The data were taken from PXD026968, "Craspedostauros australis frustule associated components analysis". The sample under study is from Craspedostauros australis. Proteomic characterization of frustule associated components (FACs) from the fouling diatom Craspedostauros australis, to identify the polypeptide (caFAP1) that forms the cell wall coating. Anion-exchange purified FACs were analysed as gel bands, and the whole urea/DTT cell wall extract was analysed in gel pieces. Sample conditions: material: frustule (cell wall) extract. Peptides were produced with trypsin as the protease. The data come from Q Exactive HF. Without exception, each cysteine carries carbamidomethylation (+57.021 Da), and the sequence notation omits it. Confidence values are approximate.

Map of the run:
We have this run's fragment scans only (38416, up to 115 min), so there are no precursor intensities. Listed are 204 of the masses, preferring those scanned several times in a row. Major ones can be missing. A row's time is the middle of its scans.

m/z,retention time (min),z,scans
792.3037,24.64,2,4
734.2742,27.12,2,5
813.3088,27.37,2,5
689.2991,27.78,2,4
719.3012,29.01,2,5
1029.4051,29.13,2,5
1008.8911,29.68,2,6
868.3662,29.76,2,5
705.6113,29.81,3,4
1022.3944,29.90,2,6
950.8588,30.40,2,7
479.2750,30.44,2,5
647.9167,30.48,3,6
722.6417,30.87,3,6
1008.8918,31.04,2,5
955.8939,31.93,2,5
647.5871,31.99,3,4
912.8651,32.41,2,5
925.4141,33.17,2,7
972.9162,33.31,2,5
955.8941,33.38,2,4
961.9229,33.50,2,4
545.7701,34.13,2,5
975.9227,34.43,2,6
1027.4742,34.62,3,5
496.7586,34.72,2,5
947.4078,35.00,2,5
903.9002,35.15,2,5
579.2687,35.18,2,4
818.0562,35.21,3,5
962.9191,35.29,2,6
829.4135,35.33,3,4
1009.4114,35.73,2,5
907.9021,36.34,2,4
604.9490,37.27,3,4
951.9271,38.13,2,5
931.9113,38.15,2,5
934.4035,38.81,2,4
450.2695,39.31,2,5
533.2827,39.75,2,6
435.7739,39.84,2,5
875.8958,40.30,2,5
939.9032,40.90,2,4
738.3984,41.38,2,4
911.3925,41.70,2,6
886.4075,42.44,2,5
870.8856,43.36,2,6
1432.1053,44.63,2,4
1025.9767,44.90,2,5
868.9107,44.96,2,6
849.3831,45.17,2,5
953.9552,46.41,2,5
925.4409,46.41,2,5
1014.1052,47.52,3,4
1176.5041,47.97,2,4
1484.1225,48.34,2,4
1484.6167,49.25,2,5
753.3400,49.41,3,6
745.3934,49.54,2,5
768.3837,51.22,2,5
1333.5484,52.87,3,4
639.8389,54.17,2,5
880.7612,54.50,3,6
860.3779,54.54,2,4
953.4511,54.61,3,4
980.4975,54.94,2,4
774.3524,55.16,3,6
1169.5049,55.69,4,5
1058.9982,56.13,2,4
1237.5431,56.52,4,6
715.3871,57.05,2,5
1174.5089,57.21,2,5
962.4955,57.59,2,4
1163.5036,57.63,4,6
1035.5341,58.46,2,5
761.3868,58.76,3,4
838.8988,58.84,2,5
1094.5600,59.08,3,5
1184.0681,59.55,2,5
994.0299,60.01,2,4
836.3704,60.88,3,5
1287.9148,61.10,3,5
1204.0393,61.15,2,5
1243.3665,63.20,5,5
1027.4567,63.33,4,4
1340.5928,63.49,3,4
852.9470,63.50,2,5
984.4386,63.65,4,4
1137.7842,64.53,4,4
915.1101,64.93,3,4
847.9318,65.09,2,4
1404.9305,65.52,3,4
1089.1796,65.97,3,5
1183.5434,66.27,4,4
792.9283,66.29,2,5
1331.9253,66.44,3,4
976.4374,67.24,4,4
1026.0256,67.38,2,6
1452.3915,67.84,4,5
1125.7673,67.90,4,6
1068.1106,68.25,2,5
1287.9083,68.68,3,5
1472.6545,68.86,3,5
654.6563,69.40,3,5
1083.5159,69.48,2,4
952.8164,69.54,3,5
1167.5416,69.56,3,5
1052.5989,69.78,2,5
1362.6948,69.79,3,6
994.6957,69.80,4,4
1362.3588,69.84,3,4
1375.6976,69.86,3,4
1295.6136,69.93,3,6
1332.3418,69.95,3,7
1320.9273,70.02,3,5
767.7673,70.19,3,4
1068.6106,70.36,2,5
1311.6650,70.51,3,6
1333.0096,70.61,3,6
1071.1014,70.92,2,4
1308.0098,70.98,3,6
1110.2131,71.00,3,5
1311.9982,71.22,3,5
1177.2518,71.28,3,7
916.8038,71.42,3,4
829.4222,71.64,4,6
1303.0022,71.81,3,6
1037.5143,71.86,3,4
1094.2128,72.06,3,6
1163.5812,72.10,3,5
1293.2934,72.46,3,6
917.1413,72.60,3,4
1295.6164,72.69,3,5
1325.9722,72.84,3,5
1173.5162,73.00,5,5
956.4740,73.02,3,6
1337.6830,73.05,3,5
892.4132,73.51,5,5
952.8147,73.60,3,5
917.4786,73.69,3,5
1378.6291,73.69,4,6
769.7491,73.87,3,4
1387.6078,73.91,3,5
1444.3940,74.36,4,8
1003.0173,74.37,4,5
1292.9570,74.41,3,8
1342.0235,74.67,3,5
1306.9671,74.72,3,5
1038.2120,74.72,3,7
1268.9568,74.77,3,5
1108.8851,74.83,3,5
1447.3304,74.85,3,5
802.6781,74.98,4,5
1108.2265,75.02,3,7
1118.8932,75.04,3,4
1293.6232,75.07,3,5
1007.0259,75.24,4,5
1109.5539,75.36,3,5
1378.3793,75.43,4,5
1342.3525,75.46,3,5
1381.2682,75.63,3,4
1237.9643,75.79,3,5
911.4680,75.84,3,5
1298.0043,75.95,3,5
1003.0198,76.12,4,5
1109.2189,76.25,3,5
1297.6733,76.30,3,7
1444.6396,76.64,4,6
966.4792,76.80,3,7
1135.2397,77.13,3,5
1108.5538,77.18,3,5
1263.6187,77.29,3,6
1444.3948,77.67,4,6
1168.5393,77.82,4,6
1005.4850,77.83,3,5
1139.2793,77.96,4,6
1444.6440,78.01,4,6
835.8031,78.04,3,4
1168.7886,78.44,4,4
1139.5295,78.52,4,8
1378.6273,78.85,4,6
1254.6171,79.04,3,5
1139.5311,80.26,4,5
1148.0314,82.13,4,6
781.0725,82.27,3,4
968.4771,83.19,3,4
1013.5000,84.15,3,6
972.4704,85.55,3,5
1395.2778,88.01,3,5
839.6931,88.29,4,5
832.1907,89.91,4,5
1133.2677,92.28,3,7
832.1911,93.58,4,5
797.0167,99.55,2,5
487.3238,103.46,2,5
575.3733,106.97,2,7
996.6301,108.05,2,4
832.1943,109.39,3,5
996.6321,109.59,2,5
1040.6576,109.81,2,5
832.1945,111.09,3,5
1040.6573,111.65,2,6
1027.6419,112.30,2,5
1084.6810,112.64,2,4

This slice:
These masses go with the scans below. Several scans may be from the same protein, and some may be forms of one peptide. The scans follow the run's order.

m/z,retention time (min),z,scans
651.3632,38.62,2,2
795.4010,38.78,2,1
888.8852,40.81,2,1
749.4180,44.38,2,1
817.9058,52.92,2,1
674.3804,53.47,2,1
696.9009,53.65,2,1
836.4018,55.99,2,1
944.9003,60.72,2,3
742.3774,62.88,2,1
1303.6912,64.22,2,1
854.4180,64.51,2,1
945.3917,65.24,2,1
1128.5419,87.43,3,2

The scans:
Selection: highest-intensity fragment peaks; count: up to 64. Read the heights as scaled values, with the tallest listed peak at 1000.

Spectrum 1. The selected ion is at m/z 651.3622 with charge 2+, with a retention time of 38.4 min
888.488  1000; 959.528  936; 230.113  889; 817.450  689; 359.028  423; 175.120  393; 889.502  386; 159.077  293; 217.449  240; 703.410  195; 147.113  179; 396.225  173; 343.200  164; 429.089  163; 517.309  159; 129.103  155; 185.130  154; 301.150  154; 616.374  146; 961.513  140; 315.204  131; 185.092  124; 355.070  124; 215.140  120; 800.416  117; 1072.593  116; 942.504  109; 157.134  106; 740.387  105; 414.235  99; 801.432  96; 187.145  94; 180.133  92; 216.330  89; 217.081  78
Assigned peaks: 157.13 is internal-AL-CO, 159.08 is b2+, 175.12 is y1+, 185.13 is internal-AL, 187.15 is internal-TI-CO, 215.14 is internal-TI, 230.11 is b3+, 301.15 is internal-NSV, 315.20 is a4+, 343.20 is b4+, 396.23 is b5-H2O+, 414.24 is b5+, 517.31 is y4+, 616.37 is y5+, 703.41 is y6+, 800.42 is y7-NH3+, 817.45 is y7+, 888.49 is y8+, 942.50 is y9-NH3+, 959.53 is y9+, 1072.59 is y10+
Call: TGALAANSVTIQR (confidence 0.99)
Source protein: Large ribosomal subunit protein eL22 (CAUS1442_LOCUS10652, A0A7R9ZQ35)

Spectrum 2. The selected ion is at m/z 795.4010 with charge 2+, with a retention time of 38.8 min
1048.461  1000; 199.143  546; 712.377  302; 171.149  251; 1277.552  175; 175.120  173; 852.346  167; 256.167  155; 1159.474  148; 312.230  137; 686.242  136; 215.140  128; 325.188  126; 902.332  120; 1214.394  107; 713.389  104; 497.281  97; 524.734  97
Assigned peaks: 171.15 is a2+, 199.14 is b2+, 215.14 is internal-LT, 312.23 is b3+, 325.19 is internal-QPV, 524.73 is y9++, 852.35 is y7+, 1048.46 is y9+, 1159.47 is y10-NH3+, 1277.55 is y11+
Call: VVLTQPVCTEEGEK isolated at M+1 (confidence 0.90)
Source protein: Initiation factor eIF2 gamma C-terminal domain-containing protein (CAUS1442_LOCUS14158, A0A7S0F643)

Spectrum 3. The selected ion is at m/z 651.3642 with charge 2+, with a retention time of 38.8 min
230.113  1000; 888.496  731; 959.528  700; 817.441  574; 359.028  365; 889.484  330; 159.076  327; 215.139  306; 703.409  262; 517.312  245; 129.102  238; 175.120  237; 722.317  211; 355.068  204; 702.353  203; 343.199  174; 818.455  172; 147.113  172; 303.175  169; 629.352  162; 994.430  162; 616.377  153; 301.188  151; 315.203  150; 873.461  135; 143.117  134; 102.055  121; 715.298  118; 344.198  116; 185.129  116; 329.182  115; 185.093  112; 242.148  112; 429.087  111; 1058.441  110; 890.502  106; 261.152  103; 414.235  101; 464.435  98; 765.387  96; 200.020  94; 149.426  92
Same precursor as scan 1 and at about the same time. Recurring here: that scan's b5+, y1+, y4+, y5+, y6+, y7+, y8+ and y9+.
Assigned peaks: 159.08 is b2+, 175.12 is y1+, 185.13 is internal-AL, 215.14 is internal-TI, 230.11 is b3+, 242.15 is internal-IQ, 303.18 is y2+, 315.20 is a4+, 343.20 is b4+, 414.24 is b5+, 517.31 is y4+, 616.38 is y5+, 703.41 is y6+, 817.44 is y7+, 888.50 is y8+, 959.53 is y9+
Call: TGALAANSVTIQR (confidence 0.99)
Source protein: Large ribosomal subunit protein eL22 (CAUS1442_LOCUS10652, A0A7R9ZQ35)

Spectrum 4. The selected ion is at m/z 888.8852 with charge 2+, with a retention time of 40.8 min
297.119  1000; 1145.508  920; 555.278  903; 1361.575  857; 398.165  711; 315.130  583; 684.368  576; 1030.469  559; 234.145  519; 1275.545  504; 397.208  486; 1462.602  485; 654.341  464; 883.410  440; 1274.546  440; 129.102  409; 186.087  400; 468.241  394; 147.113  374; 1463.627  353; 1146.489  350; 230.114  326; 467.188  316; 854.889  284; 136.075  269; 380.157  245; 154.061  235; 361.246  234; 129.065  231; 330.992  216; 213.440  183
Assigned peaks: 129.10 is y1-H2O+, 136.08 is Y immonium, 147.11 is y1+, 186.09 is internal-GQ, 230.11 is internal-QT, 234.15 is y2+, 297.12 is b3-H2O+, 315.13 is b3+, 397.21 is y3+, 398.17 is b4-H2O+, 468.24 is y4+, 555.28 is y5+, 654.34 is y6+, 883.41 is y8+, 1030.47 is y9+, 1145.51 is y10+, 1274.55 is y11+, 1275.55 is y11+ iso1, 1361.58 is y12+
Call: EGQTSEDFNDVSAYSK (confidence 0.99)
Source protein: ubiquitinyl hydrolase 1 (CAUS1442_LOCUS1381, A0A7R9WMC4)

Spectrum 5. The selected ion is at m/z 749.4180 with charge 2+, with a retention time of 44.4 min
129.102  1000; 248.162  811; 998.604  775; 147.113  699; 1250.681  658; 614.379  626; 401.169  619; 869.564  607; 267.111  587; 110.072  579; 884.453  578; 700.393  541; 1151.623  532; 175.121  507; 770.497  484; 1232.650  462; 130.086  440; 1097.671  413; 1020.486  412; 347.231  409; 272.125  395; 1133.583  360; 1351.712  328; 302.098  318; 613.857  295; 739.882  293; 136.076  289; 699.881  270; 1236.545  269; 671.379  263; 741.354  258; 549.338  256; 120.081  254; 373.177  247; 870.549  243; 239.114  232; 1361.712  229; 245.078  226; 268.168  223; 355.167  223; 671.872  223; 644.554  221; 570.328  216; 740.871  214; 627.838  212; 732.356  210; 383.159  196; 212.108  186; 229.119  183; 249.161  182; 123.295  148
Assigned peaks: 129.10 is a2+, 130.09 is y1-NH3+, 147.11 is y1+, 229.12 is internal-EV, 245.08 is internal-DE, 248.16 is y2+, 268.17 is internal-PGI, 272.13 is b3+, 302.10 is internal-GDE, 347.23 is y3+, 383.16 is b4-H2O+, 401.17 is b4+, 549.34 is y10++, 613.86 is y11++, 614.38 is y6+, 671.38 is y12++, 699.88 is y13++, 770.50 is y7+, 869.56 is y8+, 884.45 is b8+, 998.60 is y9+, 1097.67 is y10+, 1133.58 is b11-H2O+, 1151.62 is b11+, 1232.65 is b12-H2O+, 1250.68 is b12+, 1351.71 is b13+
Call: VGDEVEVRPGIVTK (confidence 0.99)
Source protein: Initiation factor eIF2 gamma C-terminal domain-containing protein (CAUS1442_LOCUS14158, A0A7S0F643)

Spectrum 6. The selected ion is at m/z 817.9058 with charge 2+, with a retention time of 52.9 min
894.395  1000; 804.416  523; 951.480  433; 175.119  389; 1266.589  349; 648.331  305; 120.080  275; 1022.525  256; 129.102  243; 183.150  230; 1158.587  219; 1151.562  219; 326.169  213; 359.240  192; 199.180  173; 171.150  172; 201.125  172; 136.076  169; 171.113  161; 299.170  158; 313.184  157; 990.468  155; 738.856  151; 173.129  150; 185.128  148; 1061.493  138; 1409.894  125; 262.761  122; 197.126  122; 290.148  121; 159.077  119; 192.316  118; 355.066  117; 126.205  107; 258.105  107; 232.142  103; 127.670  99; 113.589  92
Assigned peaks: 120.08 is F immonium, 159.08 is b2+, 175.12 is y1+, 232.14 is y2+, 326.17 is internal-PID, 648.33 is y6+, 738.86 is y14++, 804.42 is y8+, 951.48 is y9+, 1022.53 is y10+, 1151.56 is y11+, 1266.59 is y12+
Call: ASPIDEAFGVSVETGR (confidence 0.99)
Source protein: Chlorophyll a-b binding protein, chloroplastic (CAUS1442_LOCUS3240, A0A7R9WPK7)

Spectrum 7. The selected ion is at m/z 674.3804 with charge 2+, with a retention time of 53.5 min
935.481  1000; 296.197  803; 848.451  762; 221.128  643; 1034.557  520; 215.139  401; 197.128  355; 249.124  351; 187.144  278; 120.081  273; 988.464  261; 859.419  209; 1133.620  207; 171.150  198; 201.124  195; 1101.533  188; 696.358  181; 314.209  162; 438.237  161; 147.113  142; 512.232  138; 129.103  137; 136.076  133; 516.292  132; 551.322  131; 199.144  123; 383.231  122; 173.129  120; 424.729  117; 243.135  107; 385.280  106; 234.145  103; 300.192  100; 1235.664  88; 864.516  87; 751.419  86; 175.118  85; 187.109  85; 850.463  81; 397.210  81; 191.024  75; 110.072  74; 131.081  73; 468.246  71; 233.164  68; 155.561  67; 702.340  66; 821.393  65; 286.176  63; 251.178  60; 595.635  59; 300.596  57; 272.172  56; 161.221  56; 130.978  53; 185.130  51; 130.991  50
Assigned peaks: 120.08 is F immonium, 129.10 is y1-H2O+, 147.11 is y1+, 171.15 is internal-VV-CO, 173.13 is internal-TV-CO, 187.11 is internal-VS, 187.14 is a2+, 197.13 is b2-H2O+, 199.14 is internal-VV, 201.12 is internal-TV, 215.14 is b2+, 234.15 is y2+, 243.14 is internal-EL, 286.18 is internal-VVS, 296.20 is b3-H2O+, 300.19 is internal-TVV, 314.21 is b3+, 383.23 is internal-VVSP, 424.73 is y8++, 438.24 is y4+, 468.25 is y9++, 551.32 is y5+, 848.45 is y8+, 935.48 is y9+, 1034.56 is y10+, 1133.62 is y11+
Call: LTVVSPAELGFSK (confidence 0.99)
Source protein: Large ribosomal subunit protein eL22 (CAUS1442_LOCUS10652, A0A7R9ZQ35)

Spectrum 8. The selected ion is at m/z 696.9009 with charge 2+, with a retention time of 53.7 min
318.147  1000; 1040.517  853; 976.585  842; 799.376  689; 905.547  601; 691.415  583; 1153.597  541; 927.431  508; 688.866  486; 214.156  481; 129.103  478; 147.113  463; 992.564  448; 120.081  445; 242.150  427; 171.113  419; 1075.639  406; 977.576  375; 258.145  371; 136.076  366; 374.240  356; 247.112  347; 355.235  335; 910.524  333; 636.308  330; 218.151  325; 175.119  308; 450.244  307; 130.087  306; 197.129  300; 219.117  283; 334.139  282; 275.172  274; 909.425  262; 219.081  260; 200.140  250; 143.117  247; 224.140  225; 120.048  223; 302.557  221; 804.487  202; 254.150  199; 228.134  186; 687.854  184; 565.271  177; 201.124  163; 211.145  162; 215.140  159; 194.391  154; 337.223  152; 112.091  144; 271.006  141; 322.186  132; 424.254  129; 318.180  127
Assigned peaks: 120.08 is F immonium, 129.10 is y1-H2O+, 130.09 is y1-NH3+, 143.12 is a2+, 147.11 is y1+, 171.11 is b2+, 254.15 is b3-CH4SO+, 258.15 is y2-NH3+, 275.17 is y2+, 318.15 is b3+, 318.18 is internal-IGF, 374.24 is y3+, 424.25 is b5-CH4SO+, 691.42 is y6+, 905.55 is y8+, 976.59 is y9+
Call: VAM[Oxidation]VATIGFLVQK (confidence 0.99)
Source protein: Chlorophyll a-b binding protein, chloroplastic (CAUS1442_LOCUS3240, A0A7R9WPK7)

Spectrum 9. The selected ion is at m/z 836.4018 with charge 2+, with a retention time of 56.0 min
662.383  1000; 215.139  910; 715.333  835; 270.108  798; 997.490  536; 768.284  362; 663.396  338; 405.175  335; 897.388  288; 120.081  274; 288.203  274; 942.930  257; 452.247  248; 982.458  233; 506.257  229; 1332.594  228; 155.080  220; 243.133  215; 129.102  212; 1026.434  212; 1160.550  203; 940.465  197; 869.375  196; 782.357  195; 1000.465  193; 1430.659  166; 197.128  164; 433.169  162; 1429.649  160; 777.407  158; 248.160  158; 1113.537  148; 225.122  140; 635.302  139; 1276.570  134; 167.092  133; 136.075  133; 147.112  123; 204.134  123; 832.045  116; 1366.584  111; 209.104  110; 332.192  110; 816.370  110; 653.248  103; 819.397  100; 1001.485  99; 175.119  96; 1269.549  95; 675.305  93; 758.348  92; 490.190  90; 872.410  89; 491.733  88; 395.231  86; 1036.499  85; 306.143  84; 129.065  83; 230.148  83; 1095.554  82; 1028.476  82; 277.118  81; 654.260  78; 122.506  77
Assigned peaks: 120.08 is F immonium, 129.10 is y1-H2O+, 136.08 is Y immonium, 147.11 is y1+, 155.08 is internal-PG, 215.14 is a2+, 225.12 is b2-H2O+, 230.15 is y2-H2O+, 243.13 is b2+, 248.16 is y2+, 270.11 is internal-PGD, 306.14 is internal-GFT, 395.23 is y3+, 433.17 is internal-PGDY, 452.25 is y4+, 490.19 is internal-PGDYG, 653.25 is internal-PGDYGY, 662.38 is y6+, 675.31 is b6+, 715.33 is y13++, 777.41 is y7+, 940.47 is y8+, 997.49 is y9+, 1160.55 is y10+, 1332.59 is y12+, 1429.65 is y13+, 1430.66 is y13+ iso1
Call: EIPGDYGYDPLGFTK (confidence 0.99)
Source protein: Chlorophyll a-b binding protein, chloroplastic (CAUS1442_LOCUS3240, A0A7R9WPK7)

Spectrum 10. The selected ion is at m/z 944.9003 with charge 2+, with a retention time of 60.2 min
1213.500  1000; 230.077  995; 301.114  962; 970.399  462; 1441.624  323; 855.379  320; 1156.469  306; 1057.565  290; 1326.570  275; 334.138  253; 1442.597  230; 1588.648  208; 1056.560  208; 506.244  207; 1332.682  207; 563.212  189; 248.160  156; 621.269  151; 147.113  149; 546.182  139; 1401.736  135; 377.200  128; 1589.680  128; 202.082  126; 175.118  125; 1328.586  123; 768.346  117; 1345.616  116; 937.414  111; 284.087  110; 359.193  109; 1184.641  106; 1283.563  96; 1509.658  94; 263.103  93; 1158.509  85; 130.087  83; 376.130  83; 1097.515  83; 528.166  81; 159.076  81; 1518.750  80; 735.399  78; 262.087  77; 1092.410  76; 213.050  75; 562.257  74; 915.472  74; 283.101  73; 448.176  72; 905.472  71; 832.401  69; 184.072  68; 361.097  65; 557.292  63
Assigned peaks: 130.09 is y1-NH3+, 147.11 is y1+, 202.08 is a2+, 213.05 is b2-NH3+, 230.08 is b2+, 248.16 is y2+, 263.10 is internal-FD, 283.10 is b3-H2O+, 284.09 is b3-NH3+, 301.11 is b3+, 334.14 is internal-DAF, 359.19 is y3-H2O+, 377.20 is y3+, 448.18 is b4+, 506.24 is y4+, 546.18 is b5-NH3+, 563.21 is b5+, 621.27 is y5+, 768.35 is y6+, 855.38 is y7+, 970.40 is y8+, 1156.47 is y9+, 1213.50 is y10+, 1326.57 is y11+, 1441.62 is y12+
Call: NDAFDLGWDSFDEETK (confidence 0.99)
Source protein: Uncharacterized protein (CAUS1442_LOCUS8726, A0A7R9ZMA0)

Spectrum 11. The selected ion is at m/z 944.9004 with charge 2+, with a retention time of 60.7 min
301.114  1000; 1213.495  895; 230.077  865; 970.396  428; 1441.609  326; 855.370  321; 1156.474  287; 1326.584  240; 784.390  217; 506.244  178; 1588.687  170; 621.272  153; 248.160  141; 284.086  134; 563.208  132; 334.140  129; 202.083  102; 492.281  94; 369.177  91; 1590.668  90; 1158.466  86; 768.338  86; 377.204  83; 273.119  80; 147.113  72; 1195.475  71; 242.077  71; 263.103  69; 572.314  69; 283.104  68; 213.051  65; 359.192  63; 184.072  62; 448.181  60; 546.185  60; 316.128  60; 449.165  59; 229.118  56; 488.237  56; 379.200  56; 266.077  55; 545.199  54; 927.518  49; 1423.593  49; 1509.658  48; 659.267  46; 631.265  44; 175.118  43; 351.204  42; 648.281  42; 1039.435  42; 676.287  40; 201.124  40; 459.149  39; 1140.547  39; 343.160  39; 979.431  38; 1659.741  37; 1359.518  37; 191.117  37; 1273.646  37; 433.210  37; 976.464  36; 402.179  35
Same precursor as scan 10. The peaks in common include scan 10's y5+, y6+, y7+, y8+, y9+, y10+, y11+ and y12+.
Assigned peaks: 147.11 is y1+, 201.12 is internal-DL-CO, 202.08 is a2+, 213.05 is b2-NH3+, 229.12 is internal-DL, 230.08 is b2+, 248.16 is y2+, 263.10 is internal-FD, 273.12 is a3+, 283.10 is b3-H2O+, 284.09 is b3-NH3+, 301.11 is b3+, 334.14 is internal-DAF, 359.19 is y3-H2O+, 377.20 is y3+, 433.21 is internal-FDLG, 448.18 is b4+, 449.17 is internal-DAFD, 488.24 is y4-H2O+, 506.24 is y4+, 545.20 is b5-H2O+, 546.19 is b5-NH3+, 563.21 is b5+, 621.27 is y5+, 659.27 is b6-NH3+, 676.29 is b6+, 768.34 is y6+, 855.37 is y7+, 970.40 is y8+, 1156.47 is y9+, 1195.48 is y10-H2O+, 1213.50 is y10+, 1326.58 is y11+, 1423.59 is y12-H2O+, 1441.61 is y12+, 1588.69 is y13+
Call: NDAFDLGWDSFDEETK (confidence 0.99)
Source protein: Uncharacterized protein (CAUS1442_LOCUS8726, A0A7R9ZMA0)

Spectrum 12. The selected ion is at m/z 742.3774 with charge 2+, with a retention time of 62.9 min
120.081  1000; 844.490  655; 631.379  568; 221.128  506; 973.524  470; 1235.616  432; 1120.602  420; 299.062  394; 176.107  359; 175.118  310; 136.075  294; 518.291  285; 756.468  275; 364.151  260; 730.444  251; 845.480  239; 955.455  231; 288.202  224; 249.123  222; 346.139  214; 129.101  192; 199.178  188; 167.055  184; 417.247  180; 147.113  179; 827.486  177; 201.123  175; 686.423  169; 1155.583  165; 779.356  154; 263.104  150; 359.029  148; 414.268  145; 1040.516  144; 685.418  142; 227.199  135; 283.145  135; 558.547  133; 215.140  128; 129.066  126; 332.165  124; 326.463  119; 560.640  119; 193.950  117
Assigned peaks: 120.08 is F immonium, 175.12 is y1+, 215.14 is internal-LT, 221.13 is a2+, 249.12 is b2+, 263.10 is internal-DF, 288.20 is y2+, 346.14 is b3-H2O+, 364.15 is b3+, 417.25 is y3+, 518.29 is y4+, 631.38 is y5+, 730.44 is y6+, 844.49 is y7+, 973.52 is y8+, 1120.60 is y9+, 1235.62 is y10+
Call: FTDFENVLTELR (confidence 0.99)
Source protein: ubiquitinyl hydrolase 1 (CAUS1442_LOCUS1381, A0A7R9WMC4)

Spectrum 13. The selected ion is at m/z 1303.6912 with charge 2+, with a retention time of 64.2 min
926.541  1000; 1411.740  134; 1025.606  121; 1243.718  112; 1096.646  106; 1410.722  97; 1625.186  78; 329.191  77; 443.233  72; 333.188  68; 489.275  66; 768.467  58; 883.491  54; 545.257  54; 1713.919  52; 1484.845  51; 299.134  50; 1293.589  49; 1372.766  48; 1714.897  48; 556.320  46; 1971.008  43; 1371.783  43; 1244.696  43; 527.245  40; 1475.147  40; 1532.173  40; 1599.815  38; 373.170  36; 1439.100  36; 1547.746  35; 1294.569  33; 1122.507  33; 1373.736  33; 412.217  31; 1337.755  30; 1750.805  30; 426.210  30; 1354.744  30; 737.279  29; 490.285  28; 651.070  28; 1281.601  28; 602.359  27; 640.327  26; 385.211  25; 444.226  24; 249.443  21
Assigned peaks: 333.19 is y3+, 489.28 is y5+, 602.36 is y6+, 926.54 is y10+, 1025.61 is y11+, 1096.65 is y12+, 1243.72 is y13+, 1354.74 is y14-NH3+, 1371.78 is y14+, 1484.85 is y15+, 1713.92 is y17+, 1971.01 is y19+
Call: ISSLYAEQNDLQFAVPGGLIGVGTR isolated at M+1 (confidence 0.90)
Source protein: Initiation factor eIF2 gamma C-terminal domain-containing protein (CAUS1442_LOCUS14158, A0A7S0F643)

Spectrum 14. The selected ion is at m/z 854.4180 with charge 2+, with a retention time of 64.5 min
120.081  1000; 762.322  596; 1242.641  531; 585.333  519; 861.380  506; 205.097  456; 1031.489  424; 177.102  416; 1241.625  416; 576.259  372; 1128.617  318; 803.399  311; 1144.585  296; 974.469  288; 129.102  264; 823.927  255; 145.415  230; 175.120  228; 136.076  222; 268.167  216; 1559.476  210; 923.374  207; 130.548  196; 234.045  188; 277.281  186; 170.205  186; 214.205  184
Assigned peaks: 120.08 is F immonium, 129.10 is y1-H2O+, 177.10 is a2+, 205.10 is b2+, 576.26 is y5+, 762.32 is y7+, 861.38 is y8+, 974.47 is y9+, 1031.49 is y10+, 1144.59 is y11+, 1241.63 is y12+
Call: GFFDPLGLVADGDQEK (confidence 0.99)
Source protein: Uncharacterized protein (CAUS1442_LOCUS8726, A0A7R9ZMA0)

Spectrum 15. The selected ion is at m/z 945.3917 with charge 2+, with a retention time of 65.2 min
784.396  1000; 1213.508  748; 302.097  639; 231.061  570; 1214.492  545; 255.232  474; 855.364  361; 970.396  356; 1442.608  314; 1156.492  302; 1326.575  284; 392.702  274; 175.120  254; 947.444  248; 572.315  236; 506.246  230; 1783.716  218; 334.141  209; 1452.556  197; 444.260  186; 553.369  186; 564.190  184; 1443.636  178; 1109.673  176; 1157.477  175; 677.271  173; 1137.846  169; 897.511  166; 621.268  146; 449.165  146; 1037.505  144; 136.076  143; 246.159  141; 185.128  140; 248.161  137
Against scan 11, the neutral mass is about 0.98 Da heavier. Recurring here: that scan's y2+, y4+, y5+, y7+, y8+, y9+, y10+ and y11+. Moved by the same mass: scan 11's b2+ to 231.06, b3+ to 302.10, b4+ to 449.17, b5+ to 564.19, b6+ to 677.27.
Assigned peaks: 231.06 is b2+, 248.16 is y2+, 302.10 is b3+, 334.14 is internal-DAF, 449.17 is b4+, 506.25 is y4+, 564.19 is b5+, 621.27 is y5+, 677.27 is b6+, 855.36 is y7+, 970.40 is y8+, 1156.49 is y9+, 1213.51 is y10+, 1326.58 is y11+
Call: N[Deamidated]DAFDLGWDSFDEETK (confidence 0.98)
Source protein: Uncharacterized protein (CAUS1442_LOCUS8726, A0A7R9ZMA0)

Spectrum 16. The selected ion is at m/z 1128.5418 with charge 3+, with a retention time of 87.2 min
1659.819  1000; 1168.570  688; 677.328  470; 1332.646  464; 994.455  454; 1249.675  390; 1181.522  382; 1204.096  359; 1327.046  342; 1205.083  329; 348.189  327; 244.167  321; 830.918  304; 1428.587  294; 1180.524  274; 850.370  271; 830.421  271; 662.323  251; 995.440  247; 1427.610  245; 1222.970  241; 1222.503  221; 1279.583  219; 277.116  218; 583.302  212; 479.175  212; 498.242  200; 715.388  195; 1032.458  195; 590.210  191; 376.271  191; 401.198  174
Assigned peaks: 277.12 is internal-FE, 479.18 is b4+, 590.21 is b5-H2O+, 677.33 is y5-NH3+, 830.42 is y15++, 830.92 is y15++ iso1, 994.46 is y8+, 1168.57 is y21++, 1180.52 is y10+, 1181.52 is y10+ iso1, 1204.10 is y22++, 1279.58 is y11+, 1659.82 is y15+
Call: SFEDELGAQAPLGFFDPLGLVADGDQEKFDR (confidence 0.60)
Source protein: Uncharacterized protein (CAUS1442_LOCUS8726, A0A7R9ZMA0), if the peptide is right

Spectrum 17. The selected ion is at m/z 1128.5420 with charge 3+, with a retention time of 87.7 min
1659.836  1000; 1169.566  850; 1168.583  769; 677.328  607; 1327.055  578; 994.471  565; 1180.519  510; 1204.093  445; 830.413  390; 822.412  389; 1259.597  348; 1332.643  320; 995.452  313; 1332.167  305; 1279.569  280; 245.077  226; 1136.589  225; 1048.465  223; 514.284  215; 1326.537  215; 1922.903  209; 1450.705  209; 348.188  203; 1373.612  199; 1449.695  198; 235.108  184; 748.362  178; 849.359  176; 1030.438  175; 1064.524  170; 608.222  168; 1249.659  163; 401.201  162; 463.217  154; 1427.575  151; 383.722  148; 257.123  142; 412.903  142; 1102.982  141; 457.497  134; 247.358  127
Assigned peaks: 235.11 is b2+, 245.08 is internal-ED, 257.12 is internal-GAQ, 608.22 is b5+, 677.33 is y5-NH3+, 822.41 is y6+, 830.41 is y15++, 849.36 is b8+, 994.47 is y8+, 1030.44 is b10-H2O+, 1048.47 is b10+, 1168.58 is y21++, 1180.52 is y10+, 1204.09 is y22++, 1259.60 is y23-NH3++, 1279.57 is y11+, 1332.17 is y25++, 1449.70 is y13+, 1450.71 is y13+ iso1, 1659.84 is y15+
Call: SFEDELGAQAPLGFFDPLGLVADGDQEKFDR (confidence 0.90)
Source protein: Uncharacterized protein (CAUS1442_LOCUS8726, A0A7R9ZMA0)

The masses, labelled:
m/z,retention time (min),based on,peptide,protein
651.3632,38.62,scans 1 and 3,TGALAANSVTIQR,Large ribosomal subunit protein eL22 (A0A7R9ZQ35)
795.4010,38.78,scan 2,VVLTQPVCTEEGEK isolated at M+1,Initiation factor eIF2 gamma C-terminal domain-containing protein (A0A7S0F643)
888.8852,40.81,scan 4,EGQTSEDFNDVSAYSK,ubiquitinyl hydrolase 1 (A0A7R9WMC4)
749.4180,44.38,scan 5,VGDEVEVRPGIVTK,Initiation factor eIF2 gamma C-terminal domain-containing protein (A0A7S0F643)
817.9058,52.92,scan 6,ASPIDEAFGVSVETGR,"Chlorophyll a-b binding protein, chloroplastic (A0A7R9WPK7)"
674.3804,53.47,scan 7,LTVVSPAELGFSK,Large ribosomal subunit protein eL22 (A0A7R9ZQ35)
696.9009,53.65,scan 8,VAM[Oxidation]VATIGFLVQK,"Chlorophyll a-b binding protein, chloroplastic (A0A7R9WPK7)"
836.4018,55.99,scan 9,EIPGDYGYDPLGFTK,"Chlorophyll a-b binding protein, chloroplastic (A0A7R9WPK7)"
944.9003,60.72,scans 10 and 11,NDAFDLGWDSFDEETK,Uncharacterized protein (A0A7R9ZMA0)
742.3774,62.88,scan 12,FTDFENVLTELR,ubiquitinyl hydrolase 1 (A0A7R9WMC4)
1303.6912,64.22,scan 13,ISSLYAEQNDLQFAVPGGLIGVGTR isolated at M+1,Initiation factor eIF2 gamma C-terminal domain-containing protein (A0A7S0F643)
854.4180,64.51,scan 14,GFFDPLGLVADGDQEK,Uncharacterized protein (A0A7R9ZMA0)
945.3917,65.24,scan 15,N[Deamidated]DAFDLGWDSFDEETK,Uncharacterized protein (A0A7R9ZMA0)
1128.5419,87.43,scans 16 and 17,SFEDELGAQAPLGFFDPLGLVADGDQEKFDR,Uncharacterized protein (A0A7R9ZMA0)

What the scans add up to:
- Scans 1, 3 and 7: 2 peptides of Large ribosomal subunit protein eL22 (CAUS1442_LOCUS10652, A0A7R9ZQ35). These scans cover residues 43-55 and 60-72 of its 119 residues.
- Scans 2, 5 and 13: 3 peptides of Initiation factor eIF2 gamma C-terminal domain-containing protein (CAUS1442_LOCUS14158, A0A7S0F643). These scans cover residues 12-25, 44-68 and 153-166 of its 196 residues.
- Scans 4 and 12: 2 peptides of ubiquitinyl hydrolase 1 (CAUS1442_LOCUS1381, A0A7R9WMC4). These scans cover residues 8-19 and 54-69 of its 292 residues.
- Scans 6, 8 and 9: 3 peptides of Chlorophyll a-b binding protein, chloroplastic (CAUS1442_LOCUS3240, A0A7R9WPK7). These scans cover residues 39-54, 85-97 and 176-190 of its 236 residues.
- Scans 10, 11, 14, 15 and 17: 3 peptides of Uncharacterized protein (CAUS1442_LOCUS8726, A0A7R9ZMA0). These scans cover residues 30-60 and 146-161 of its 196 residues. Scan 16 may belong here too.